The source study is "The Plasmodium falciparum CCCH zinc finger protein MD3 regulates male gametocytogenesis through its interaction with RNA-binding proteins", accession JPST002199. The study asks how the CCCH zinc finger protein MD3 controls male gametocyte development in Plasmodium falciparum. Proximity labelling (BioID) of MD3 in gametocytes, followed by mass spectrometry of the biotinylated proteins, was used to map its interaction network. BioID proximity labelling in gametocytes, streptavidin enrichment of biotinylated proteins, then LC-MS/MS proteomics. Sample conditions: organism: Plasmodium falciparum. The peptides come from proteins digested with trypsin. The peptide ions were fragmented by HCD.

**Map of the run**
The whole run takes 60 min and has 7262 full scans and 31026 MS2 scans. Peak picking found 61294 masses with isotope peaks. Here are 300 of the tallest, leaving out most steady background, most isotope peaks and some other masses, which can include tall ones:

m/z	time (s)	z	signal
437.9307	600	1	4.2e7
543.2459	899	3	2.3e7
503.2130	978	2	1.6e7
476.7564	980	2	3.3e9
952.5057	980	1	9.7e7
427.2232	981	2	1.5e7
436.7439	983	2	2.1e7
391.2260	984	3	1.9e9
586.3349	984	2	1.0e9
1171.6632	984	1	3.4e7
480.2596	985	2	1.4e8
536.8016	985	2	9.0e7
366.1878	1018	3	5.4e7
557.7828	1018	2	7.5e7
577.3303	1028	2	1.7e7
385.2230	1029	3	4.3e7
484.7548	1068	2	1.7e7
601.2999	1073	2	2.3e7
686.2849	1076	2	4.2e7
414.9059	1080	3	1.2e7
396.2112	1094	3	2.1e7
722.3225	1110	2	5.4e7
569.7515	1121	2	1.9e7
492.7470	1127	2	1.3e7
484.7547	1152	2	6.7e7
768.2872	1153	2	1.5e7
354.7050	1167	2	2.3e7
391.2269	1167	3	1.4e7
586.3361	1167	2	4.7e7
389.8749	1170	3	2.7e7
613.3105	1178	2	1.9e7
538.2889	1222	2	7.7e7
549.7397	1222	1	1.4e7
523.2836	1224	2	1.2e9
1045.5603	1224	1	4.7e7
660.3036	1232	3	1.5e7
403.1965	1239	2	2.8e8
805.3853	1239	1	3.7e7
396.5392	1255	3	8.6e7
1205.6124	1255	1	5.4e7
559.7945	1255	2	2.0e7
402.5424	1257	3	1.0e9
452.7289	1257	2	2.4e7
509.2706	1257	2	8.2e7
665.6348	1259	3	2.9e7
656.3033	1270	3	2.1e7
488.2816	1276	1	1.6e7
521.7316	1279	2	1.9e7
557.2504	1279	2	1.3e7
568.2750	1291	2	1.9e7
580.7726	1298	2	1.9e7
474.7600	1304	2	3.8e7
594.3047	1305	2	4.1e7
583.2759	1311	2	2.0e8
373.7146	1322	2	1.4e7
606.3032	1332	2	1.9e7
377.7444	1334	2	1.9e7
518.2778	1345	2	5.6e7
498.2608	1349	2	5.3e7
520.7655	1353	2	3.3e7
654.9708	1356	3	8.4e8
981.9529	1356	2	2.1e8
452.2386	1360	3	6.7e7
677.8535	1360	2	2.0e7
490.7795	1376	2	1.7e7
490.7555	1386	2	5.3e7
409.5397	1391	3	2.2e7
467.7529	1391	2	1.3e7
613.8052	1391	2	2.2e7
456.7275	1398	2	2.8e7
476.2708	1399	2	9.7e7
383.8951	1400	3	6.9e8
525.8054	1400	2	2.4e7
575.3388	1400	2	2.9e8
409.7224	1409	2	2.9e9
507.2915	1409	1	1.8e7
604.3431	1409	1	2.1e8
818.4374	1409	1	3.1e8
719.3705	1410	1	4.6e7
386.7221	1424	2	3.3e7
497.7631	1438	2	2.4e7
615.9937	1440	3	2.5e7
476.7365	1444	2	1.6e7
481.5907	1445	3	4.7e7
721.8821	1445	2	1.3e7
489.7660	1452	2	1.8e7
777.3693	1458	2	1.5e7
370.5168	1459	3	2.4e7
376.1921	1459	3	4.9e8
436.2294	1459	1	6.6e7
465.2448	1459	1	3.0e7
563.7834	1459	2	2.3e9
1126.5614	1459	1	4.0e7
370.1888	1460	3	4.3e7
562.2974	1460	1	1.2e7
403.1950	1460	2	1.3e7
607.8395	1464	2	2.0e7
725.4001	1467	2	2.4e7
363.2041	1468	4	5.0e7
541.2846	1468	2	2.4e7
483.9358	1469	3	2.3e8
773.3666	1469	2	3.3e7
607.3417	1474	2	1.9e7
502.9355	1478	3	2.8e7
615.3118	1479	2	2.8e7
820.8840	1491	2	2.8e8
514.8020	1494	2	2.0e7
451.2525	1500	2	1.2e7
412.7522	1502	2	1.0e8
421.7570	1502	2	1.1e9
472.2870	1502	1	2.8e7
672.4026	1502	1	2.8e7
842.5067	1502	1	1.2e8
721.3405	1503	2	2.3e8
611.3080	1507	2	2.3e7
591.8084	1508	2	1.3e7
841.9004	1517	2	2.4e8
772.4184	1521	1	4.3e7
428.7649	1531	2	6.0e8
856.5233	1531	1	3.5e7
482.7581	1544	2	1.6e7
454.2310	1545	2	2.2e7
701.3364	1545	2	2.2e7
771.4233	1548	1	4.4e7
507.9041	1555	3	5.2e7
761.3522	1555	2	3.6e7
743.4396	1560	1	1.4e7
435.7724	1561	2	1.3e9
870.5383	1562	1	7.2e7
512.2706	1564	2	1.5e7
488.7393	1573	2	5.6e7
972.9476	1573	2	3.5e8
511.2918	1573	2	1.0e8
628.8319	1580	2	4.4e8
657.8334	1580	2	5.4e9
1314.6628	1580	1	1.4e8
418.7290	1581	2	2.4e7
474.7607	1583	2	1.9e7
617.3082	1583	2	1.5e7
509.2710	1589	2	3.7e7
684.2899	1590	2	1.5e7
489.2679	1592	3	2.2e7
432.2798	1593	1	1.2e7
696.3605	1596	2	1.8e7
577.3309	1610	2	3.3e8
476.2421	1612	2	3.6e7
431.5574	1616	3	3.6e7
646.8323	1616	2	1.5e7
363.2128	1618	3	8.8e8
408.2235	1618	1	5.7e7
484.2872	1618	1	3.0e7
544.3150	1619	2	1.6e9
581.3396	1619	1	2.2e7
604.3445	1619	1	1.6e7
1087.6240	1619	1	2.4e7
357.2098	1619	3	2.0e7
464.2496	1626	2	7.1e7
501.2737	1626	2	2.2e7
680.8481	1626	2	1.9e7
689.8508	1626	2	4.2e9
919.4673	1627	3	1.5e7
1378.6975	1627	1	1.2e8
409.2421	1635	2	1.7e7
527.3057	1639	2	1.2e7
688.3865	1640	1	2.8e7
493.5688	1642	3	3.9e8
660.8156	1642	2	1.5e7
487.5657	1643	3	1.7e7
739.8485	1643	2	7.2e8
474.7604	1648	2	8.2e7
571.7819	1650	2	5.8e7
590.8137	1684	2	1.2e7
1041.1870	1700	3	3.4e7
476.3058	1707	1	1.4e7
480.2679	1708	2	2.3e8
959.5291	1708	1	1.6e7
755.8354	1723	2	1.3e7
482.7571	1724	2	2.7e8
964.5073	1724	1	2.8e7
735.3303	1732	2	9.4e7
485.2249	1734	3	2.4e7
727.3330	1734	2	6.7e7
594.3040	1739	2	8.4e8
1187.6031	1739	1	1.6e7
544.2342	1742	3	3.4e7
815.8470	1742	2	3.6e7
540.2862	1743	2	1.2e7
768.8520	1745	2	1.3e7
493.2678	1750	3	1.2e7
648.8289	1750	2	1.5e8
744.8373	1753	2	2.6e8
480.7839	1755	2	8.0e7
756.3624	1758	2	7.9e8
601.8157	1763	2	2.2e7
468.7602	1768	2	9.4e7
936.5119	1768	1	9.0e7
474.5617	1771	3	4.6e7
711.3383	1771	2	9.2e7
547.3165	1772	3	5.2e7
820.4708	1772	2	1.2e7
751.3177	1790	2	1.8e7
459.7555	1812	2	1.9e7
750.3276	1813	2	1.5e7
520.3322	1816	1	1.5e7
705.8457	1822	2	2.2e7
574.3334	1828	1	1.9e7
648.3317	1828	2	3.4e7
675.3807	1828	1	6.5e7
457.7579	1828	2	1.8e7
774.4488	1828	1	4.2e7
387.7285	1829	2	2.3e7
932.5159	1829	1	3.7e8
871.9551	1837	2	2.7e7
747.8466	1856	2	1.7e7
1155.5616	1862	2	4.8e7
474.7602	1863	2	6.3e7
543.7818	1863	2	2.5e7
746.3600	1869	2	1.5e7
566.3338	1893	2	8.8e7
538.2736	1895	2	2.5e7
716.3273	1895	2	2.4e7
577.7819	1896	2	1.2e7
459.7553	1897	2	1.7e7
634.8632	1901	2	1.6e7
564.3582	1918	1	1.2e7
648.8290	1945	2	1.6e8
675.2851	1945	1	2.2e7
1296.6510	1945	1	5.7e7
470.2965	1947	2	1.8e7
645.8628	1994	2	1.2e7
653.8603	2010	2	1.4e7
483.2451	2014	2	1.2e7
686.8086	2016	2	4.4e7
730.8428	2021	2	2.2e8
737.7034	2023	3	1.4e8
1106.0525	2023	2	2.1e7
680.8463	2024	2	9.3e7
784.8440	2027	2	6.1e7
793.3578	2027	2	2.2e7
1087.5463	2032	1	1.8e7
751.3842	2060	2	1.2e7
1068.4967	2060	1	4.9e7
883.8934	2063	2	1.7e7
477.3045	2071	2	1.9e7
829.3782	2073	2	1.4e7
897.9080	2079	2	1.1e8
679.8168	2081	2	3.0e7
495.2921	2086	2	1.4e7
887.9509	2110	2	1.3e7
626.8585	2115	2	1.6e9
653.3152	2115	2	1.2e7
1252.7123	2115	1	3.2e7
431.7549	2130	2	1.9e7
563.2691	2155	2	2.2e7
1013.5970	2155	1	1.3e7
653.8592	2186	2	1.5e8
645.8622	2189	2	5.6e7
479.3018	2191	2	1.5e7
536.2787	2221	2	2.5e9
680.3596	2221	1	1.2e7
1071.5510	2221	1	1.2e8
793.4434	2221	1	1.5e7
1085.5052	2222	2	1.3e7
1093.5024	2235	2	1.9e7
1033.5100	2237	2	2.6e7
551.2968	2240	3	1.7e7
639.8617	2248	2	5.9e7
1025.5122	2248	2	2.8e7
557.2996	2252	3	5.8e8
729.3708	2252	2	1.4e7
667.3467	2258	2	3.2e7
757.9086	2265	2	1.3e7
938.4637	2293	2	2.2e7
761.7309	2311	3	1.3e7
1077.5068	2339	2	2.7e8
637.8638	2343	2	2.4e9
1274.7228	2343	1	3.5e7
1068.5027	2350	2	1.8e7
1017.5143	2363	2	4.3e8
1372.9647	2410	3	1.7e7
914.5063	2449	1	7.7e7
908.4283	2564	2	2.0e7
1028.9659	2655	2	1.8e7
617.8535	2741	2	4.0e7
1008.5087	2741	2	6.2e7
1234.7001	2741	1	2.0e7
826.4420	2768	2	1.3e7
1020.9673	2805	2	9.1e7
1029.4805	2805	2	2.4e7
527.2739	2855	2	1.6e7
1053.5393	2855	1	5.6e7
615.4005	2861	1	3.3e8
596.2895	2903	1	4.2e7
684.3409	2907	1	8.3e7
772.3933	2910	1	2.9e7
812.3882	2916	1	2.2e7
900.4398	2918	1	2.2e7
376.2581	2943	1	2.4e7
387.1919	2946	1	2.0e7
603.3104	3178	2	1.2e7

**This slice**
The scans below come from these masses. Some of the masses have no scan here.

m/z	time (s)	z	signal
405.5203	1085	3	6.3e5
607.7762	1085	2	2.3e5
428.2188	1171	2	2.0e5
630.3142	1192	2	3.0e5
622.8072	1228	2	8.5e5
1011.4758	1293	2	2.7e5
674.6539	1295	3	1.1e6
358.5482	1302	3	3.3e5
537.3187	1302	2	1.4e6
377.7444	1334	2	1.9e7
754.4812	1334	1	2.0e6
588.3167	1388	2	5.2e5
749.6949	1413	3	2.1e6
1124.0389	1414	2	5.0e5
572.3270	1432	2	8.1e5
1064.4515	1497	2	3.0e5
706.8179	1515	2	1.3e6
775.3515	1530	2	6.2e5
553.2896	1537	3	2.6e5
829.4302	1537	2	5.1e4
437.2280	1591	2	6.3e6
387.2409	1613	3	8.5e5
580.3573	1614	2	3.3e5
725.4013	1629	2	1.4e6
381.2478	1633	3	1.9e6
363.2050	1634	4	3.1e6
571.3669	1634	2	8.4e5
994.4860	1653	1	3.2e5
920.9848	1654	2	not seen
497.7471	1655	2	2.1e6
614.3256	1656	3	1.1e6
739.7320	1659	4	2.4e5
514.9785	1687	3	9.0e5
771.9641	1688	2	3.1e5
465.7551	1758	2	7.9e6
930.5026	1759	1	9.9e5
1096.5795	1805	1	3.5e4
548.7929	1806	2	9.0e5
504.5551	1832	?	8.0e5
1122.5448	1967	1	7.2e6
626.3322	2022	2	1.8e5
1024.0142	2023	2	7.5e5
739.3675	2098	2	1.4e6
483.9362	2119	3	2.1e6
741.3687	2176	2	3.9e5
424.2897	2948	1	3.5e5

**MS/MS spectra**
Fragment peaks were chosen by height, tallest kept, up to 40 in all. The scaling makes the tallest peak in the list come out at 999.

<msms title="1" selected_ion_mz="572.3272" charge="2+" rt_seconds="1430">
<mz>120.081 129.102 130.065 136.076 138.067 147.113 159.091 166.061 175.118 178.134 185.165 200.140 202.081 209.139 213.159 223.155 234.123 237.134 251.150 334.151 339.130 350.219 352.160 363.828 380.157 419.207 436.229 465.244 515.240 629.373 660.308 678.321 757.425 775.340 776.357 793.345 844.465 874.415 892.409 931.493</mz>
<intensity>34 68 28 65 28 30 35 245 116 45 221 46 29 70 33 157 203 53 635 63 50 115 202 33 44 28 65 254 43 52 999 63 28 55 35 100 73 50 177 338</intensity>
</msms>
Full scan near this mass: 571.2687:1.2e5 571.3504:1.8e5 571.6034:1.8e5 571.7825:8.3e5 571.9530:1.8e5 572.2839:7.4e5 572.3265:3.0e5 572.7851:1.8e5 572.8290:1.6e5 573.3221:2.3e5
Candidate sequences:
1. VISSQNNILR [secure, 99%]
Ions assigned:
175.12  y1
185.17  a2
213.16  b2
629.37  y5
757.43  y6
844.47  y7
931.49  y8

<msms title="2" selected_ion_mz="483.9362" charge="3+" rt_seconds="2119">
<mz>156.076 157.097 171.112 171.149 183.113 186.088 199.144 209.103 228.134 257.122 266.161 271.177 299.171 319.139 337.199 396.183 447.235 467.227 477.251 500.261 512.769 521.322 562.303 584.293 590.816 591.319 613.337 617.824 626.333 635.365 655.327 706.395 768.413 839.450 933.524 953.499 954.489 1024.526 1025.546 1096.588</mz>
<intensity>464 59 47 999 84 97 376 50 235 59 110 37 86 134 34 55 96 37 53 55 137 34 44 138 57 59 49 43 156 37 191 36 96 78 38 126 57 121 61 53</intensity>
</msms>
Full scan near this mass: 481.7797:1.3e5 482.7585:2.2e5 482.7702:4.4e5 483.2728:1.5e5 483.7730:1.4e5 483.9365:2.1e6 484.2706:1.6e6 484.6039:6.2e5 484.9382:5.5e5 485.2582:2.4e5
Candidate sequences:
1. VVAGVANALAHKYH [secure, 99%]
Ions assigned:
156.08  y1
157.10  GV internal
171.11  VA internal
171.15  a2
186.09  AN internal
199.14  b2
209.10  AH internal
228.13  VAG internal
257.12  ANA internal
266.16  HK internal
299.17  NAL internal
319.14  y2
337.20  AHK internal
447.24  y3
477.25  y8 2+
500.26  AHKY internal
512.77  y9 2+
562.30  y10 2+
584.29  y4
590.82  y11 2+
591.32  y11 2+ 13C
617.82  y12-NH3 2+
626.33  y12 2+
655.33  y5
768.41  y6
839.45  y7
953.50  y8
1024.53  y9

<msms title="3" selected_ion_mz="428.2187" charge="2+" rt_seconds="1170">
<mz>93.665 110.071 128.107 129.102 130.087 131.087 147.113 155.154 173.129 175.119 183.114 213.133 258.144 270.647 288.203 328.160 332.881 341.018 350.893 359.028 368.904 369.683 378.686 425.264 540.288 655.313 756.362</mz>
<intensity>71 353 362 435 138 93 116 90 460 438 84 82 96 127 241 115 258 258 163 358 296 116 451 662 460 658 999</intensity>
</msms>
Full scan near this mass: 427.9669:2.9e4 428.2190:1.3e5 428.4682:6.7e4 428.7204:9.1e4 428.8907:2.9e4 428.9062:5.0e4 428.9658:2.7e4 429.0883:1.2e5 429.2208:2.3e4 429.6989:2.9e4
Candidate sequences:
1. VTDDHIR [secure, 99%]
Ions assigned:
110.07  imm H
173.13  a2
175.12  y1
183.11  b2-H2O
270.65  y4 2+
288.20  y2
328.16  y5 2+
369.68  y6-H2O 2+
378.69  y6 2+
425.26  y3
540.29  y4
655.31  y5
756.36  y6

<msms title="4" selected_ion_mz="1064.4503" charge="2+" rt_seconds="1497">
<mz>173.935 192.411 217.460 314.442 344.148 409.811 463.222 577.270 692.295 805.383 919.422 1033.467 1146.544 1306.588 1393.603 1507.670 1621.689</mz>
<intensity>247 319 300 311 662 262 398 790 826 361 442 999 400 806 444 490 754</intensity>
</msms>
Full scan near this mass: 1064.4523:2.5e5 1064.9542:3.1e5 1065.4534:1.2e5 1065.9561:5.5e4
Candidate sequences:
1. DDIYNNSC[Carbamidomethyl]INNIDNSNSR [secure, 99%]
Ions assigned:
344.15  b3
463.22  y4
577.27  y5
692.30  y6
805.38  y7
919.42  y8
1033.47  y9
1146.54  y10
1306.59  y11
1393.60  y12
1507.67  y13
1621.69  y14

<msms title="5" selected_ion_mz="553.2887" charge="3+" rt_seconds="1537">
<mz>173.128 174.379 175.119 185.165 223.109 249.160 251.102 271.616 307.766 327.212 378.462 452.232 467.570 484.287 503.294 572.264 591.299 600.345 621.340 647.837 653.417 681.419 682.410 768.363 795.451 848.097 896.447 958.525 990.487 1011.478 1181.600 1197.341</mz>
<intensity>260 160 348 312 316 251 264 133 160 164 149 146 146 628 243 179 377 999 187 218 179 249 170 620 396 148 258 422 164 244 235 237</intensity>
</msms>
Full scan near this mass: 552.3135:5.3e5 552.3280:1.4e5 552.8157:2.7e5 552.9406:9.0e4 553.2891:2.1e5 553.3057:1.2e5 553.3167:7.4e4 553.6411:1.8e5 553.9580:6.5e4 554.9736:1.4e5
Candidate sequences:
1. ISYIGLDKSQTYNR [secure, 99%]
Ions assigned:
173.13  a2
175.12  y1
452.23  y3
591.30  y10 2+
647.84  y11 2+
768.36  y6
896.45  y7
1011.48  y8
1181.60  y10

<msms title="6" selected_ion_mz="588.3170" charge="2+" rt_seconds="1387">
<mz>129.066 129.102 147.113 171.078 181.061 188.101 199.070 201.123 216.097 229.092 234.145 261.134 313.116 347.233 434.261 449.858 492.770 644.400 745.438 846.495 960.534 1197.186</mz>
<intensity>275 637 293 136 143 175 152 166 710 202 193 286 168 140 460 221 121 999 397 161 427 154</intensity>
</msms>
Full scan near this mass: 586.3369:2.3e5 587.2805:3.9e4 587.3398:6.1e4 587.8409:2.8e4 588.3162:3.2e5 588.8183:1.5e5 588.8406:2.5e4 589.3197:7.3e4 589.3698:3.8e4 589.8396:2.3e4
Candidate sequences:
1. TNNTTPISLSK [secure, 99%]
Ions assigned:
129.10  y1-H2O
147.11  y1
188.10  a2
199.07  b2-NH3
201.12  IS internal
216.10  b2
229.09  NN internal
234.15  y2
313.12  b3-NH3
347.23  y3
434.26  y4
644.40  y6
745.44  y7
846.50  y8
960.53  y9

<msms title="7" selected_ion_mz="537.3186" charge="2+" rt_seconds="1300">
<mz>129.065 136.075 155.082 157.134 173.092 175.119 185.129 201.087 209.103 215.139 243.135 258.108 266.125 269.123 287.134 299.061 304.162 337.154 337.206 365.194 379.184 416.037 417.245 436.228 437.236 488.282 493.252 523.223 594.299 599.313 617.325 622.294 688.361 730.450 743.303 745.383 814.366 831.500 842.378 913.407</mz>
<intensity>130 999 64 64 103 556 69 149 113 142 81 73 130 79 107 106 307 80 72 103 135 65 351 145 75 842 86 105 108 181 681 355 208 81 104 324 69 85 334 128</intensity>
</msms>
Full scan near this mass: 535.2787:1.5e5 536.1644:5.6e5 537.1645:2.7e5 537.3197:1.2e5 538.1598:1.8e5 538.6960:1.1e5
Candidate sequences:
1. ELTSLVQKR [probable, 90%]
Ions assigned:
175.12  y1
215.14  a2
243.14  b2
730.45  y6
831.50  y7

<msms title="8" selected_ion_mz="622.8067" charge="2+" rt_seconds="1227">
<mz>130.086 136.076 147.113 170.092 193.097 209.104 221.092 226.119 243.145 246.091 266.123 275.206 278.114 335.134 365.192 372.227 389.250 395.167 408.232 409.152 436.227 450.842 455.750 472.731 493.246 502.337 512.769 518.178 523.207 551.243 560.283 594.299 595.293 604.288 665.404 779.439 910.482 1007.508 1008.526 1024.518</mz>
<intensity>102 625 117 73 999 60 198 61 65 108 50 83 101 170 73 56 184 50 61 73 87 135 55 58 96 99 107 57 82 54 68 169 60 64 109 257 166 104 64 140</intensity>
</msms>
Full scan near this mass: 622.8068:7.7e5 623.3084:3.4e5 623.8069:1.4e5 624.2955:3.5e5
Candidate sequences:
1. GYNMNYINKK [secure, 99%]
Ions assigned:
130.09  y1-NH3
136.08  imm Y
147.11  y1
193.10  a2
221.09  b2
243.15  NK internal
246.09  NM internal
275.21  y2
278.11  YN internal
335.13  b3
372.23  y3-NH3
389.25  y3
409.15  YNM internal
455.75  y7 2+
502.34  y4
512.77  y8 2+
594.30  y9 2+
665.40  y5
779.44  y6
910.48  y7
1007.51  y8-NH3
1024.52  y8

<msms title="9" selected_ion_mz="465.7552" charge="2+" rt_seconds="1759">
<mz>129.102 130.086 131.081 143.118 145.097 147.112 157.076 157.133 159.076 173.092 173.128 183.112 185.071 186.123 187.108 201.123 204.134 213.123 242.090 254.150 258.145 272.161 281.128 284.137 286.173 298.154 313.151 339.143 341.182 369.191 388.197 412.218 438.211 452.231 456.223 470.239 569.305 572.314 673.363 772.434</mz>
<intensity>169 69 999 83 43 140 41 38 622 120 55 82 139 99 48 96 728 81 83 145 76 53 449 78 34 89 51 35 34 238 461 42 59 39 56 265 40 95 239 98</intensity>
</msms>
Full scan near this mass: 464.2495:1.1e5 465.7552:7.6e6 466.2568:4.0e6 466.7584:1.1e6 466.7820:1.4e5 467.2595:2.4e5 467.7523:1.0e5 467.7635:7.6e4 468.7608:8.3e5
Candidate sequences:
1. GTVWKPDK [probable, 90%]
Ions assigned:
129.10  y1-H2O
130.09  y1-NH3
131.08  a2
147.11  y1
159.08  b2
258.15  b3
341.18  y3-H2O
572.31  b5
673.36  y5
772.43  y6

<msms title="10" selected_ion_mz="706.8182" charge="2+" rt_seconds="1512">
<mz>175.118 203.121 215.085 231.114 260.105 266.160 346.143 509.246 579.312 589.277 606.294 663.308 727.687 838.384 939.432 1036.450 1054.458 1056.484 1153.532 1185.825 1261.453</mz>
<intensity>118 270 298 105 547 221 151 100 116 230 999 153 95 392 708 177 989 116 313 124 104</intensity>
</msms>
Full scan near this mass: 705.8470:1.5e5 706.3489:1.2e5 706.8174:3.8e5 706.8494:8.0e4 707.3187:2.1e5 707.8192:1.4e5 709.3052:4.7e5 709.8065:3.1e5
Candidate sequences:
1. GAMVDTMTPGYNR [secure, 99%]
Ions assigned:
175.12  y1
203.12  MV-CO internal
231.11  MV internal
260.11  b3
346.14  MVD internal
509.25  y4
589.28  y5-NH3
606.29  y5
838.38  y7
939.43  y8
1036.45  y9-H2O
1054.46  y9
1153.53  y10

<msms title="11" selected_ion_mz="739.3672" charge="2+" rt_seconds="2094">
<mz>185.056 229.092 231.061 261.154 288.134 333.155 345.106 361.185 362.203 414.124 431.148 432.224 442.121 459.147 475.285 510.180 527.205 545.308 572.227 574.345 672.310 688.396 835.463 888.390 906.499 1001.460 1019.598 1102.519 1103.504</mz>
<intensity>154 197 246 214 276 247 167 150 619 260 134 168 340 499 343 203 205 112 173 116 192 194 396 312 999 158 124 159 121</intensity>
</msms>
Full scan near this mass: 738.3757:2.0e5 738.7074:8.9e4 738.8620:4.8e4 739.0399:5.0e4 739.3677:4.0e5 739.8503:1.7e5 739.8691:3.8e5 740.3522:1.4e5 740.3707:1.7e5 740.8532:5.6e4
Candidate sequences:
1. DDNNIAFNVLTNK [secure, 99%]
Ions assigned:
229.09  NN internal
231.06  b2
261.15  y2
333.16  AFN internal
345.11  b3
361.19  FNV internal
362.20  y3
431.15  a4
432.22  AFNV internal
442.12  b4-NH3
459.15  b4
475.29  y4
572.23  b5
574.35  y5
688.40  y6
835.46  y7
906.50  y8
1019.60  y9

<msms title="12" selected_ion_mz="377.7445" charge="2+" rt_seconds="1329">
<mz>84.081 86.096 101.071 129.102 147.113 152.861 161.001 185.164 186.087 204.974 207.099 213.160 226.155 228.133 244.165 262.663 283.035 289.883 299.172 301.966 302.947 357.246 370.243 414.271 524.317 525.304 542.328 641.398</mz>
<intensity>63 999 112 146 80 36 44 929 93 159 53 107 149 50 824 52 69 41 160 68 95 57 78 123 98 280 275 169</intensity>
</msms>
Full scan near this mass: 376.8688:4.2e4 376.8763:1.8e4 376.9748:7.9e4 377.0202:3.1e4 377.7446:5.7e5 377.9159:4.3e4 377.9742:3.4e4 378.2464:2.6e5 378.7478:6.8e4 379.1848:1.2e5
Candidate sequences:
1. LVQGLPK [probable, 85%]
2. LVANLPK [outside chance, 10%]
Ions assigned (best match):
84.08  imm K-NH3
86.10  imm L/I
101.07  imm Q
129.10  y1-H2O
147.11  y1
185.16  a2
186.09  QG internal
213.16  b2
226.16  y2-H2O
228.13  VQ internal
244.17  y2
299.17  QGL internal
357.25  y3
414.27  y4
525.30  y5-NH3
542.33  y5
641.40  y6

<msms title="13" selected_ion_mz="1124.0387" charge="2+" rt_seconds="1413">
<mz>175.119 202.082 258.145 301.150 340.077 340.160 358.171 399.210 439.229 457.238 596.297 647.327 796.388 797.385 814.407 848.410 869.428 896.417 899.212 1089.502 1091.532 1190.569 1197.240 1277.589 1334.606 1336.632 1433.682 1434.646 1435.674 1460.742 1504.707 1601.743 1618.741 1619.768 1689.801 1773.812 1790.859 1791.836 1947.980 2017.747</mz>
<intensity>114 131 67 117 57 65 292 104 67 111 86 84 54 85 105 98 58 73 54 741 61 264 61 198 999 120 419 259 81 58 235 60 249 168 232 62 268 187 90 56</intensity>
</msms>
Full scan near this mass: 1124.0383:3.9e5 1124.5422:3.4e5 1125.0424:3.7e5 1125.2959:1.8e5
Candidate sequences:
1. NSVGVTANAVGSTPGSSNTFSHR [secure, 99%]
Ions assigned:
175.12  y1
202.08  b2
258.15  GVT internal
301.15  b3
340.16  b4-H2O
358.17  b4
399.21  y3
439.23  b5-H2O
457.24  b5
647.33  y5
796.39  b9-H2O
797.39  b9-NH3
814.41  b9
848.41  y7
1089.50  y10
1190.57  y11
1277.59  y12
1334.61  y13
1433.68  y14
1504.71  y15
1601.74  y16-NH3
1618.74  y16
1689.80  y17
1773.81  y18-NH3
1790.86  y18

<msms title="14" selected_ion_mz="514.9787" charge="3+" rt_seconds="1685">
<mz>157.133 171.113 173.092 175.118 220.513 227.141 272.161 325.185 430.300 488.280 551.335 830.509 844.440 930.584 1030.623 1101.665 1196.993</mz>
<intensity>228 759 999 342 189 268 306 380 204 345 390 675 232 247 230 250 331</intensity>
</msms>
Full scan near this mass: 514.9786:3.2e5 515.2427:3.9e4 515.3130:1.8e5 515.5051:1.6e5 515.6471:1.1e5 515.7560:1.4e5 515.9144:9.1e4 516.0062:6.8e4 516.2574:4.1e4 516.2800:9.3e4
Candidate sequences:
1. TAVAVATVTNGKGLIK [probable, 90%]
Ions assigned:
171.11  AV internal
173.09  b2
272.16  b3
325.19  b4-H2O
430.30  y4
551.34  y11 2+
830.51  y8
1030.62  y10
1101.67  y11

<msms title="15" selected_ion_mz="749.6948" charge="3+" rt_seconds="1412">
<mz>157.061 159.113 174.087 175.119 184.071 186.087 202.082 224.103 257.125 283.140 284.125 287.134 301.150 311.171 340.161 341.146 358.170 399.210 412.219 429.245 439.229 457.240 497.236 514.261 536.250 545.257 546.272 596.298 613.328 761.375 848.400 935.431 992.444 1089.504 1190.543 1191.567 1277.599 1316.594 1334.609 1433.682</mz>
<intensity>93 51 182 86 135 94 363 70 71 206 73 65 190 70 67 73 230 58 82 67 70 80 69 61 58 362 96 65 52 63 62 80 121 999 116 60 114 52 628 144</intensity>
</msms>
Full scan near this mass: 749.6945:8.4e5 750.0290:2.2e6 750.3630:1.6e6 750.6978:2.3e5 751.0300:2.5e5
Same neutral mass as scan 13, at another charge and at about the same time. The peaks in common include scan 13's y1, y3, y7, y10, y11, y12, y13 and y14.
Candidate sequences:
1. NSVGVTANAVGSTPGSSNTFSHR [secure, 99%]
Ions assigned:
174.09  a2
175.12  y1
184.07  b2-H2O
186.09  AN internal
202.08  b2
257.13  ANA internal
283.14  b3-H2O
284.13  b3-NH3
287.13  TAN internal
301.15  b3
340.16  b4-H2O
341.15  b4-NH3
358.17  b4
399.21  y3
429.25  a5
439.23  b5-H2O
457.24  b5
536.25  y10-H2O 2+
545.26  y10 2+
546.27  y4
761.38  y6
848.40  y7
935.43  y8
992.44  y9
1089.50  y10
1190.54  y11
1277.60  y12
1316.59  y13-H2O
1334.61  y13
1433.68  y14

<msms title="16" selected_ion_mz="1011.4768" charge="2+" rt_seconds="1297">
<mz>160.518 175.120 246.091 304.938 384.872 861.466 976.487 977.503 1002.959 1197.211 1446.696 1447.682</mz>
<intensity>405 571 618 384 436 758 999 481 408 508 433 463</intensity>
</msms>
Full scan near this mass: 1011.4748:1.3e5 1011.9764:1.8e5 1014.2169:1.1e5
Candidate sequences:
1. MNTQTNNNKDMLSNQIR [probable, 90%]
Ions assigned:
175.12  y1
246.09  b2
861.47  y7
976.49  y8
1002.96  parent-NH3 2+
1446.70  y12

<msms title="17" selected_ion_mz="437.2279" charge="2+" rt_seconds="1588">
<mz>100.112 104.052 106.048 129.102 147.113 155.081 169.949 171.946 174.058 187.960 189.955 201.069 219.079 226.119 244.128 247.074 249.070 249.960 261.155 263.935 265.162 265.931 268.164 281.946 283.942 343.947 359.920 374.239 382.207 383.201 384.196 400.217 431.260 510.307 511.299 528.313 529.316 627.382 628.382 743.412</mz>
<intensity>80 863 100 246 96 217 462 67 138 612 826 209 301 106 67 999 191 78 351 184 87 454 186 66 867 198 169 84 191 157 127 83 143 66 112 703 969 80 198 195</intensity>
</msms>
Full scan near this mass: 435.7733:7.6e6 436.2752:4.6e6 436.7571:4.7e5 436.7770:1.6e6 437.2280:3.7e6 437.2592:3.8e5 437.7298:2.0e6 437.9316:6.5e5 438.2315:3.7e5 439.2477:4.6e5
Candidate sequences:
1. MDVPGLNK [secure, 99%]
Ions assigned:
104.05  imm M
129.10  y1-H2O
147.11  y1
219.08  a2
244.13  y2-NH3
247.07  b2
261.16  y2
268.16  PGL internal
374.24  y3
382.21  PGLN internal
431.26  y4
528.31  y5
627.38  y6

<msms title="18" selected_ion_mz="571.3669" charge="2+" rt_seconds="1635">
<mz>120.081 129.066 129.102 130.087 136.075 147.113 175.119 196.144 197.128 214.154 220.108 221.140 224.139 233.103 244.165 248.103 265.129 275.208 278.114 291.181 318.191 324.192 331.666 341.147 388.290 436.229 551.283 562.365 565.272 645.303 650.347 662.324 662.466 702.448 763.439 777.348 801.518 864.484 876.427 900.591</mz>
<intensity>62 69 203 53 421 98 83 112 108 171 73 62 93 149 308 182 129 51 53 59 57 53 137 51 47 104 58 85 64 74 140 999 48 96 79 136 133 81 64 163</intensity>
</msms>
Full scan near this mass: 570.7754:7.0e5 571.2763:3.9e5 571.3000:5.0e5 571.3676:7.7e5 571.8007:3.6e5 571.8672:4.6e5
Candidate sequences:
1. QIVVNSILKK [secure, 99%]
Ions assigned:
129.10  y1-H2O
130.09  y1-NH3
147.11  y1
214.15  a2
224.14  b2-H2O
275.21  y2
324.19  b3-NH3
388.29  y3
562.37  parent-H2O 2+
702.45  y6
801.52  y7
900.59  y8

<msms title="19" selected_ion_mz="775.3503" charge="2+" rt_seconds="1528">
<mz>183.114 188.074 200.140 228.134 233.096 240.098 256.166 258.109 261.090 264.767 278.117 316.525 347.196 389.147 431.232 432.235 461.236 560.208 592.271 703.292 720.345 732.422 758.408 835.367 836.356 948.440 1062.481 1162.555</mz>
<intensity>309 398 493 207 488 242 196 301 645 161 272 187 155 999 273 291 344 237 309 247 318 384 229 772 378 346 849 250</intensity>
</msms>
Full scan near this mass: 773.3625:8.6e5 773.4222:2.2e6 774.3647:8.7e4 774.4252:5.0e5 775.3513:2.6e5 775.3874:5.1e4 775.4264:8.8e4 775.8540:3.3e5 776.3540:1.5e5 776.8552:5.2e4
Candidate sequences:
1. MEQVNIDQMNAEK [secure, 99%]
Ions assigned:
200.14  QV-CO internal
228.13  QV internal
233.10  a2
240.10  EQ-H2O internal
258.11  EQ internal
261.09  b2
347.20  y3
389.15  b3
461.24  y4
592.27  y5
720.35  y6
835.37  y7
948.44  y8
1062.48  y9

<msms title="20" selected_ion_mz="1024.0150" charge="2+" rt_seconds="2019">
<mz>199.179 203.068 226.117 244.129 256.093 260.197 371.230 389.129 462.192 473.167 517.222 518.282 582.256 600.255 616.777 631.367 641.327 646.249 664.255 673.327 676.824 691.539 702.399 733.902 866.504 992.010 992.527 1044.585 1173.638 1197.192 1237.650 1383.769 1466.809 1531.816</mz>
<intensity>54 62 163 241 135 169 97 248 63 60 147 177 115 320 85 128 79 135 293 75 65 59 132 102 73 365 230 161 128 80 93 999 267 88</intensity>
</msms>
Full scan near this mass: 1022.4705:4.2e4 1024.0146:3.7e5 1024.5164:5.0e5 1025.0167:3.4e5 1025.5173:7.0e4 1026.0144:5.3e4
Candidate sequences:
1. DSADKM[Oxidation]PLETQLAIEEIK [favoured, 70%]
2. DSADKM[Oxidation]PLETQLALEEIK [outside chance, 30%]
Ions assigned (best match):
203.07  b2
244.13  DK internal
256.09  b3-H2O
260.20  y2
371.23  y3-H2O
389.13  b4
517.22  b5
518.28  y4
616.78  b11 2+
631.37  y5
646.25  b6-H2O
664.26  b6
673.33  b12 2+
702.40  y6
992.01  parent-CH4SO 2+
1044.59  y9
1173.64  y10
1383.77  y12
1466.81  y13-CH4SO

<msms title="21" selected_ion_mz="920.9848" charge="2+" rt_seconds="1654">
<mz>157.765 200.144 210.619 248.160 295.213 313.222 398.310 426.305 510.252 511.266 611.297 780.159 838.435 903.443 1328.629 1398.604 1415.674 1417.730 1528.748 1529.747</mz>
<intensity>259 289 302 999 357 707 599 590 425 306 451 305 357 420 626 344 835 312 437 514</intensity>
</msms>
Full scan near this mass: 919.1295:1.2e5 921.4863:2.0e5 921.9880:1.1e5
Candidate sequences:
1. KAIISSNSTTNLTFDTK [probable, 90%]
Ions assigned:
248.16  y2
295.21  b3-H2O
313.22  b3
398.31  a4
426.31  b4
510.25  y4
611.30  y5
838.44  y7
1328.63  y12
1415.67  y13
1528.75  y14
1529.75  y14 13C

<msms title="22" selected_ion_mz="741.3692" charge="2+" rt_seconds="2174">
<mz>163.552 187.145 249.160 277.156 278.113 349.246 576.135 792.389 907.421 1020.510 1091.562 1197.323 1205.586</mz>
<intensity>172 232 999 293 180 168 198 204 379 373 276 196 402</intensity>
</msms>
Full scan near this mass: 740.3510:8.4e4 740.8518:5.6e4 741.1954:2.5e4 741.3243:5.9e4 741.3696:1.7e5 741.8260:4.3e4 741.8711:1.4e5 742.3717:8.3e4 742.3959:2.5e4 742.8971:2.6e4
Candidate sequences:
1. LYNALDNMASELK [probable, 90%]
Ions assigned:
249.16  a2
277.16  b2
278.11  YN internal
792.39  y7
907.42  y8
1020.51  y9
1205.59  y11

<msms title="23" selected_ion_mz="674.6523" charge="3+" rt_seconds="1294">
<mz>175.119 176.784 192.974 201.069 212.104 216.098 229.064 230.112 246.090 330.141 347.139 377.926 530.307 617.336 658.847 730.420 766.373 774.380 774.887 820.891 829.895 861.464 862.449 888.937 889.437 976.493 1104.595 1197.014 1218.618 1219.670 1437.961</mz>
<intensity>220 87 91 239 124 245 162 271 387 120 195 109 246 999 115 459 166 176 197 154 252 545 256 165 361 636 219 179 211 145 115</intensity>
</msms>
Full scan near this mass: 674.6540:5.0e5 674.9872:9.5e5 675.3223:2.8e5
Same neutral mass as scan 16, at another charge and at about the same time. The peaks in common include that scan's b2, y1, y7 and y8.
Candidate sequences:
1. MNTQTNNNKDMLSNQIR [secure, 99%]
Ions assigned:
175.12  y1
212.10  TQ-H2O internal
216.10  NT internal
229.06  b2-NH3
230.11  TQ internal
246.09  b2
330.14  TNN internal
347.14  b3
530.31  y4
617.34  y5
730.42  y6
774.38  y13 2+
774.89  y13 2+ 13C
829.90  y14-NH3 2+
861.46  y7
888.94  y15 2+
976.49  y8
1104.60  y9
1218.62  y10

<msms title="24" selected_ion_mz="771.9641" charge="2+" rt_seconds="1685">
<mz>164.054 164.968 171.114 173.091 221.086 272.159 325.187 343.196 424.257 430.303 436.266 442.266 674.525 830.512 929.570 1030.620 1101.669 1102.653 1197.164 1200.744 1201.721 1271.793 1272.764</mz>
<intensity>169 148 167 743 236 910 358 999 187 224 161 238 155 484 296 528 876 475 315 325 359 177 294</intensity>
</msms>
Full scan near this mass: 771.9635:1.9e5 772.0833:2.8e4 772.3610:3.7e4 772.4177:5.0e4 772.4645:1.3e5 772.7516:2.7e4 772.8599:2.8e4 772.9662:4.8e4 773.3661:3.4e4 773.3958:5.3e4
Same neutral mass as scan 14, in a different charge state and at about the same time. Recurring here: that scan's b2, b3, y4, y8, y10 and y11.
Candidate sequences:
1. TAVAVATVTNGKGLIK [secure, 99%]
Ions assigned:
171.11  AV internal
173.09  b2
272.16  b3
325.19  b4-H2O
343.20  b4
424.26  b5-H2O
430.30  y4
442.27  b5
830.51  y8
929.57  y9
1030.62  y10
1101.67  y11
1200.74  y12
1271.79  y13

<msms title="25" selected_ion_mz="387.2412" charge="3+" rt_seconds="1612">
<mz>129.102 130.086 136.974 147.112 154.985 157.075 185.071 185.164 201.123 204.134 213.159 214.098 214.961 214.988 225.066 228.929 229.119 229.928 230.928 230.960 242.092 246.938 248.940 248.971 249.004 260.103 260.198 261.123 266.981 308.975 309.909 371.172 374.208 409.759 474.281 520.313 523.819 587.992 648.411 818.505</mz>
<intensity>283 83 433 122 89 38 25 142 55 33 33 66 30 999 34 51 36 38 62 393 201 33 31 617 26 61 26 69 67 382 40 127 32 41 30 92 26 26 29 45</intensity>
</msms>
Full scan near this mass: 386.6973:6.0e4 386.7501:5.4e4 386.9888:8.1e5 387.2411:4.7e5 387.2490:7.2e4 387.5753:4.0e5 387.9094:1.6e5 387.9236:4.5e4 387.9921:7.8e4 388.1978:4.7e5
Candidate sequences:
1. LVEGIKPYIK [probable, 90%]
Ions assigned:
129.10  y1-H2O
130.09  y1-NH3
147.11  y1
185.16  a2
213.16  b2
260.20  y2
409.76  y7 2+
474.28  y8 2+
520.31  y4
523.82  y9 2+
648.41  y5
818.51  y7

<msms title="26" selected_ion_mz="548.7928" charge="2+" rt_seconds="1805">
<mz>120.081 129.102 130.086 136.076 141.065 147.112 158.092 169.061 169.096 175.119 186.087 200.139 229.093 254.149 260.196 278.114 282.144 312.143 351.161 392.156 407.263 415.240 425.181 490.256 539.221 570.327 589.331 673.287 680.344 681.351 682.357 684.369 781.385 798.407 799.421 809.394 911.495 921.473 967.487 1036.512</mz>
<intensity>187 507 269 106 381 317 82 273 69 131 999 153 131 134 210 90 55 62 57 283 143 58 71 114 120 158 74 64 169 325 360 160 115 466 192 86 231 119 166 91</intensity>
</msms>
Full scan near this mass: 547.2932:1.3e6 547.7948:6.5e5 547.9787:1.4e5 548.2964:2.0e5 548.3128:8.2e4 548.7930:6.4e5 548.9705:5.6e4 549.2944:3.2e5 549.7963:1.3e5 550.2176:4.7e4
Candidate sequences:
1. ANINNYFIK [secure, 99%]
Ions assigned:
120.08  imm F
129.10  y1-H2O
130.09  y1-NH3
136.08  imm Y
147.11  y1
158.09  a2
169.06  b2-NH3
186.09  b2
229.09  NN internal
260.20  y2
278.11  NY internal
282.14  b3-NH3
392.16  NNY internal
407.26  y3
425.18  NYF internal
539.22  NNYF internal
570.33  y4
673.29  b6-NH3
684.37  y5
781.39  y6-NH3
798.41  y6
911.50  y7

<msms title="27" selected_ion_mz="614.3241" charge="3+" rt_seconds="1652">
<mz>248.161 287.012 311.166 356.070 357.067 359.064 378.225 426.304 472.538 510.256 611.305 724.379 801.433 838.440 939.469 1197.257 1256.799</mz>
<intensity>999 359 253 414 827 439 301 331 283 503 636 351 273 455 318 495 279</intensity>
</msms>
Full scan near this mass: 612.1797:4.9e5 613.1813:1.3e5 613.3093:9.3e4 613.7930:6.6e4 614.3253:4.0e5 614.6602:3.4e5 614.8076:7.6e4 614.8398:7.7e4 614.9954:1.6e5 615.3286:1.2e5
The same neutral mass as scan 21, in a different charge state and at about the same time. Recurring here: that scan's b4, y2, y4, y5 and y7.
Candidate sequences:
1. KAIISSNSTTNLTFDTK [secure, 99%]
Ions assigned:
248.16  y2
426.30  b4
510.26  y4
611.31  y5
724.38  y6
801.43  b8
838.44  y7
939.47  y8

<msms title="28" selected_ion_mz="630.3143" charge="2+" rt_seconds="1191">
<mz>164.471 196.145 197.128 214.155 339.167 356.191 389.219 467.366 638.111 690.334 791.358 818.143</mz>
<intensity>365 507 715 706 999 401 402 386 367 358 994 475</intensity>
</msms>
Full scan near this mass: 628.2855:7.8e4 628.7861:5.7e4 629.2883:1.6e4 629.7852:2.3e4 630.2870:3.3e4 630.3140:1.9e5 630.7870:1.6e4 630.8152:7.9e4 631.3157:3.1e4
Candidate sequences:
1. QINIGDTENQK [probable, 90%]
Ions assigned:
214.16  a2
339.17  b3-NH3
356.19  b3
389.22  y3
791.36  y7

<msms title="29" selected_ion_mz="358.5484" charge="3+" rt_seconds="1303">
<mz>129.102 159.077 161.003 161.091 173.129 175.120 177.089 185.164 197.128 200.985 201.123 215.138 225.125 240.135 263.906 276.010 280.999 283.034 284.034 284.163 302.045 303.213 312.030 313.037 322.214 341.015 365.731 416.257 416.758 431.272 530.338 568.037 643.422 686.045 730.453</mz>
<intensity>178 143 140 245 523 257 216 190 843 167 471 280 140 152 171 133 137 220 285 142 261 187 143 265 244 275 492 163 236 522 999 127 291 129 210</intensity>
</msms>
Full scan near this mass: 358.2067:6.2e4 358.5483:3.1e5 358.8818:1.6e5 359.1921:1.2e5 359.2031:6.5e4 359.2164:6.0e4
Candidate sequences:
1. ELTSLVQKR [secure, 99%]
Ions assigned:
175.12  y1
215.14  a2
225.13  b2-H2O
303.21  y2
322.21  y5 2+
365.73  y6 2+
416.26  y7 2+
431.27  y3
530.34  y4
643.42  y5
730.45  y6

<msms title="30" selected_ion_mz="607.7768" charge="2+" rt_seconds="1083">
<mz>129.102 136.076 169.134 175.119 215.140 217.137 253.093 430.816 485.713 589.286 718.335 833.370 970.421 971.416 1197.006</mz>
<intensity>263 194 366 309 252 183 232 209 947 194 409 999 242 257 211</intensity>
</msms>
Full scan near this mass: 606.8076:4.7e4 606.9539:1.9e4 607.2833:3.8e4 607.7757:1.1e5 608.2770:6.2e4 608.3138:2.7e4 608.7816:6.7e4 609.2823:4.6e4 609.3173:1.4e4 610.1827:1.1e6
Candidate sequences:
1. LMHDEIEGDR [probable, 95%]
Ions assigned:
175.12  y1
217.14  a2
253.09  HD internal
485.71  y8 2+
718.34  y6
833.37  y7
970.42  y8
971.42  y8 13C

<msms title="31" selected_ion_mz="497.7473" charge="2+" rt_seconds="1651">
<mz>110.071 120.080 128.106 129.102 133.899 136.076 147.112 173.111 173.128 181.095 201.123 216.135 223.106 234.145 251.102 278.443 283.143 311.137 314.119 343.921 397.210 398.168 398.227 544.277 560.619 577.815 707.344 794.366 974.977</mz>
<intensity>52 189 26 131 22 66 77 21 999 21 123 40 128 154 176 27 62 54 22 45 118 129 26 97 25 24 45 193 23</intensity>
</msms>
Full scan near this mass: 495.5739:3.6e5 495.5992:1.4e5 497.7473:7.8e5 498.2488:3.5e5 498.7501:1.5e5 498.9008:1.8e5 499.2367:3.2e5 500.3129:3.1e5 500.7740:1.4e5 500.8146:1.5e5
Candidate sequences:
1. SLSYFYSK [secure, 99%]
Ions assigned:
120.08  imm F
129.10  y1-H2O
136.08  imm Y
147.11  y1
173.13  a2
201.12  b2
216.14  y2-H2O
223.11  SY-CO internal
234.15  y2
251.10  SY internal
283.14  YF-CO internal
311.14  YF internal
397.21  y3
544.28  y4
707.34  y5
794.37  y6

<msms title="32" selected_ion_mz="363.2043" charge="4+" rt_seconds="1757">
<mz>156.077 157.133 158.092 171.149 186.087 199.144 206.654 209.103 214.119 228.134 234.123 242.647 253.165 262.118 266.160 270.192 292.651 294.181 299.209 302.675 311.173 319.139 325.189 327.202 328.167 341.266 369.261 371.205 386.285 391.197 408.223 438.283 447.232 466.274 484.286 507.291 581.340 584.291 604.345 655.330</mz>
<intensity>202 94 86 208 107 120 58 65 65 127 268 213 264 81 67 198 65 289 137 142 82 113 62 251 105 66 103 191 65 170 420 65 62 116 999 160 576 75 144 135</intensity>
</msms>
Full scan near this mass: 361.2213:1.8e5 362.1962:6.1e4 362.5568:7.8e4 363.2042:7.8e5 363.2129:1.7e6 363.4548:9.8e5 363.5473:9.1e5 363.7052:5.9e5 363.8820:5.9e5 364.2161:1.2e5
The same neutral mass as scan 2, at another charge, but 6 min earlier. The peaks in common include scan 2's b2, y1, y2, y3, y4 and y5.
Candidate sequences:
1. VVAGVANALAHKYH [secure, 99%]
Ions assigned:
156.08  y1
171.15  a2
199.14  b2
292.65  y4 2+
299.21  a4
319.14  y2
327.20  b4
328.17  y5 2+
447.23  y3
584.29  y4
655.33  y5
Apparently also in the isolation window: LRVDPVNFK, charge 3, m/z 363.21; its peaks: b2 270.19, y2 294.18, b3 369.26, y3 408.22, b4 484.29, y4 507.29, b5 581.34, y5 604.35

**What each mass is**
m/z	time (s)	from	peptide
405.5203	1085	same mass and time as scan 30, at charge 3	LMHDEIEGDR
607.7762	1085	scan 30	LMHDEIEGDR
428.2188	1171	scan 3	VTDDHIR
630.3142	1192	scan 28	QINIGDTENQK
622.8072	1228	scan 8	GYNMNYINKK
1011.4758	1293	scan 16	MNTQTNNNKDMLSNQIR
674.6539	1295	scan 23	MNTQTNNNKDMLSNQIR
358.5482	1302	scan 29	ELTSLVQKR
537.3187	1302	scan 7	ELTSLVQKR
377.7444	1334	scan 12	LVQGLPK
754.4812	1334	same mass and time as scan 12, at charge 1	LVQGLPK
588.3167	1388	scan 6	TNNTTPISLSK
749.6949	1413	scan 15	NSVGVTANAVGSTPGSSNTFSHR
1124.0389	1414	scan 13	NSVGVTANAVGSTPGSSNTFSHR
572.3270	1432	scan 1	VISSQNNILR
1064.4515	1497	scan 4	DDIYNNSC[Carbamidomethyl]INNIDNSNSR
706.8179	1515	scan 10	GAMVDTMTPGYNR
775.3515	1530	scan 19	MEQVNIDQMNAEK
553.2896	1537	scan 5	ISYIGLDKSQTYNR
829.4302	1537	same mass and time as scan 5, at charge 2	ISYIGLDKSQTYNR
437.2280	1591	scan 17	MDVPGLNK
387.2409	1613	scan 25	LVEGIKPYIK
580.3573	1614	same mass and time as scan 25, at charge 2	LVEGIKPYIK
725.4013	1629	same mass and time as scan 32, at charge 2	VVAGVANALAHKYH
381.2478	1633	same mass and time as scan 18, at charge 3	QIVVNSILKK
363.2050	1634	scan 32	VVAGVANALAHKYH
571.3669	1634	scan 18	QIVVNSILKK
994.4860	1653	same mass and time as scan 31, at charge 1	SLSYFYSK
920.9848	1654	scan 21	KAIISSNSTTNLTFDTK
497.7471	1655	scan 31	SLSYFYSK
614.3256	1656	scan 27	KAIISSNSTTNLTFDTK
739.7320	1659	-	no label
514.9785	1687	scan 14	TAVAVATVTNGKGLIK
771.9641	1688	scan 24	TAVAVATVTNGKGLIK
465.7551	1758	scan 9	GTVWKPDK
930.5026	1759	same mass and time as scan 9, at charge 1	GTVWKPDK
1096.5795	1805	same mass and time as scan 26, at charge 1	ANINNYFIK
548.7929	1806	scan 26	ANINNYFIK
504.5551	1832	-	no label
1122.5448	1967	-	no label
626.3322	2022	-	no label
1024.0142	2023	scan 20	DSADKM[Oxidation]PLETQLAIEEIK (I or L uncertain)
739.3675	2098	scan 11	DDNNIAFNVLTNK
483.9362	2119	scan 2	VVAGVANALAHKYH
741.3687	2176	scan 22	LYNALDNMASELK
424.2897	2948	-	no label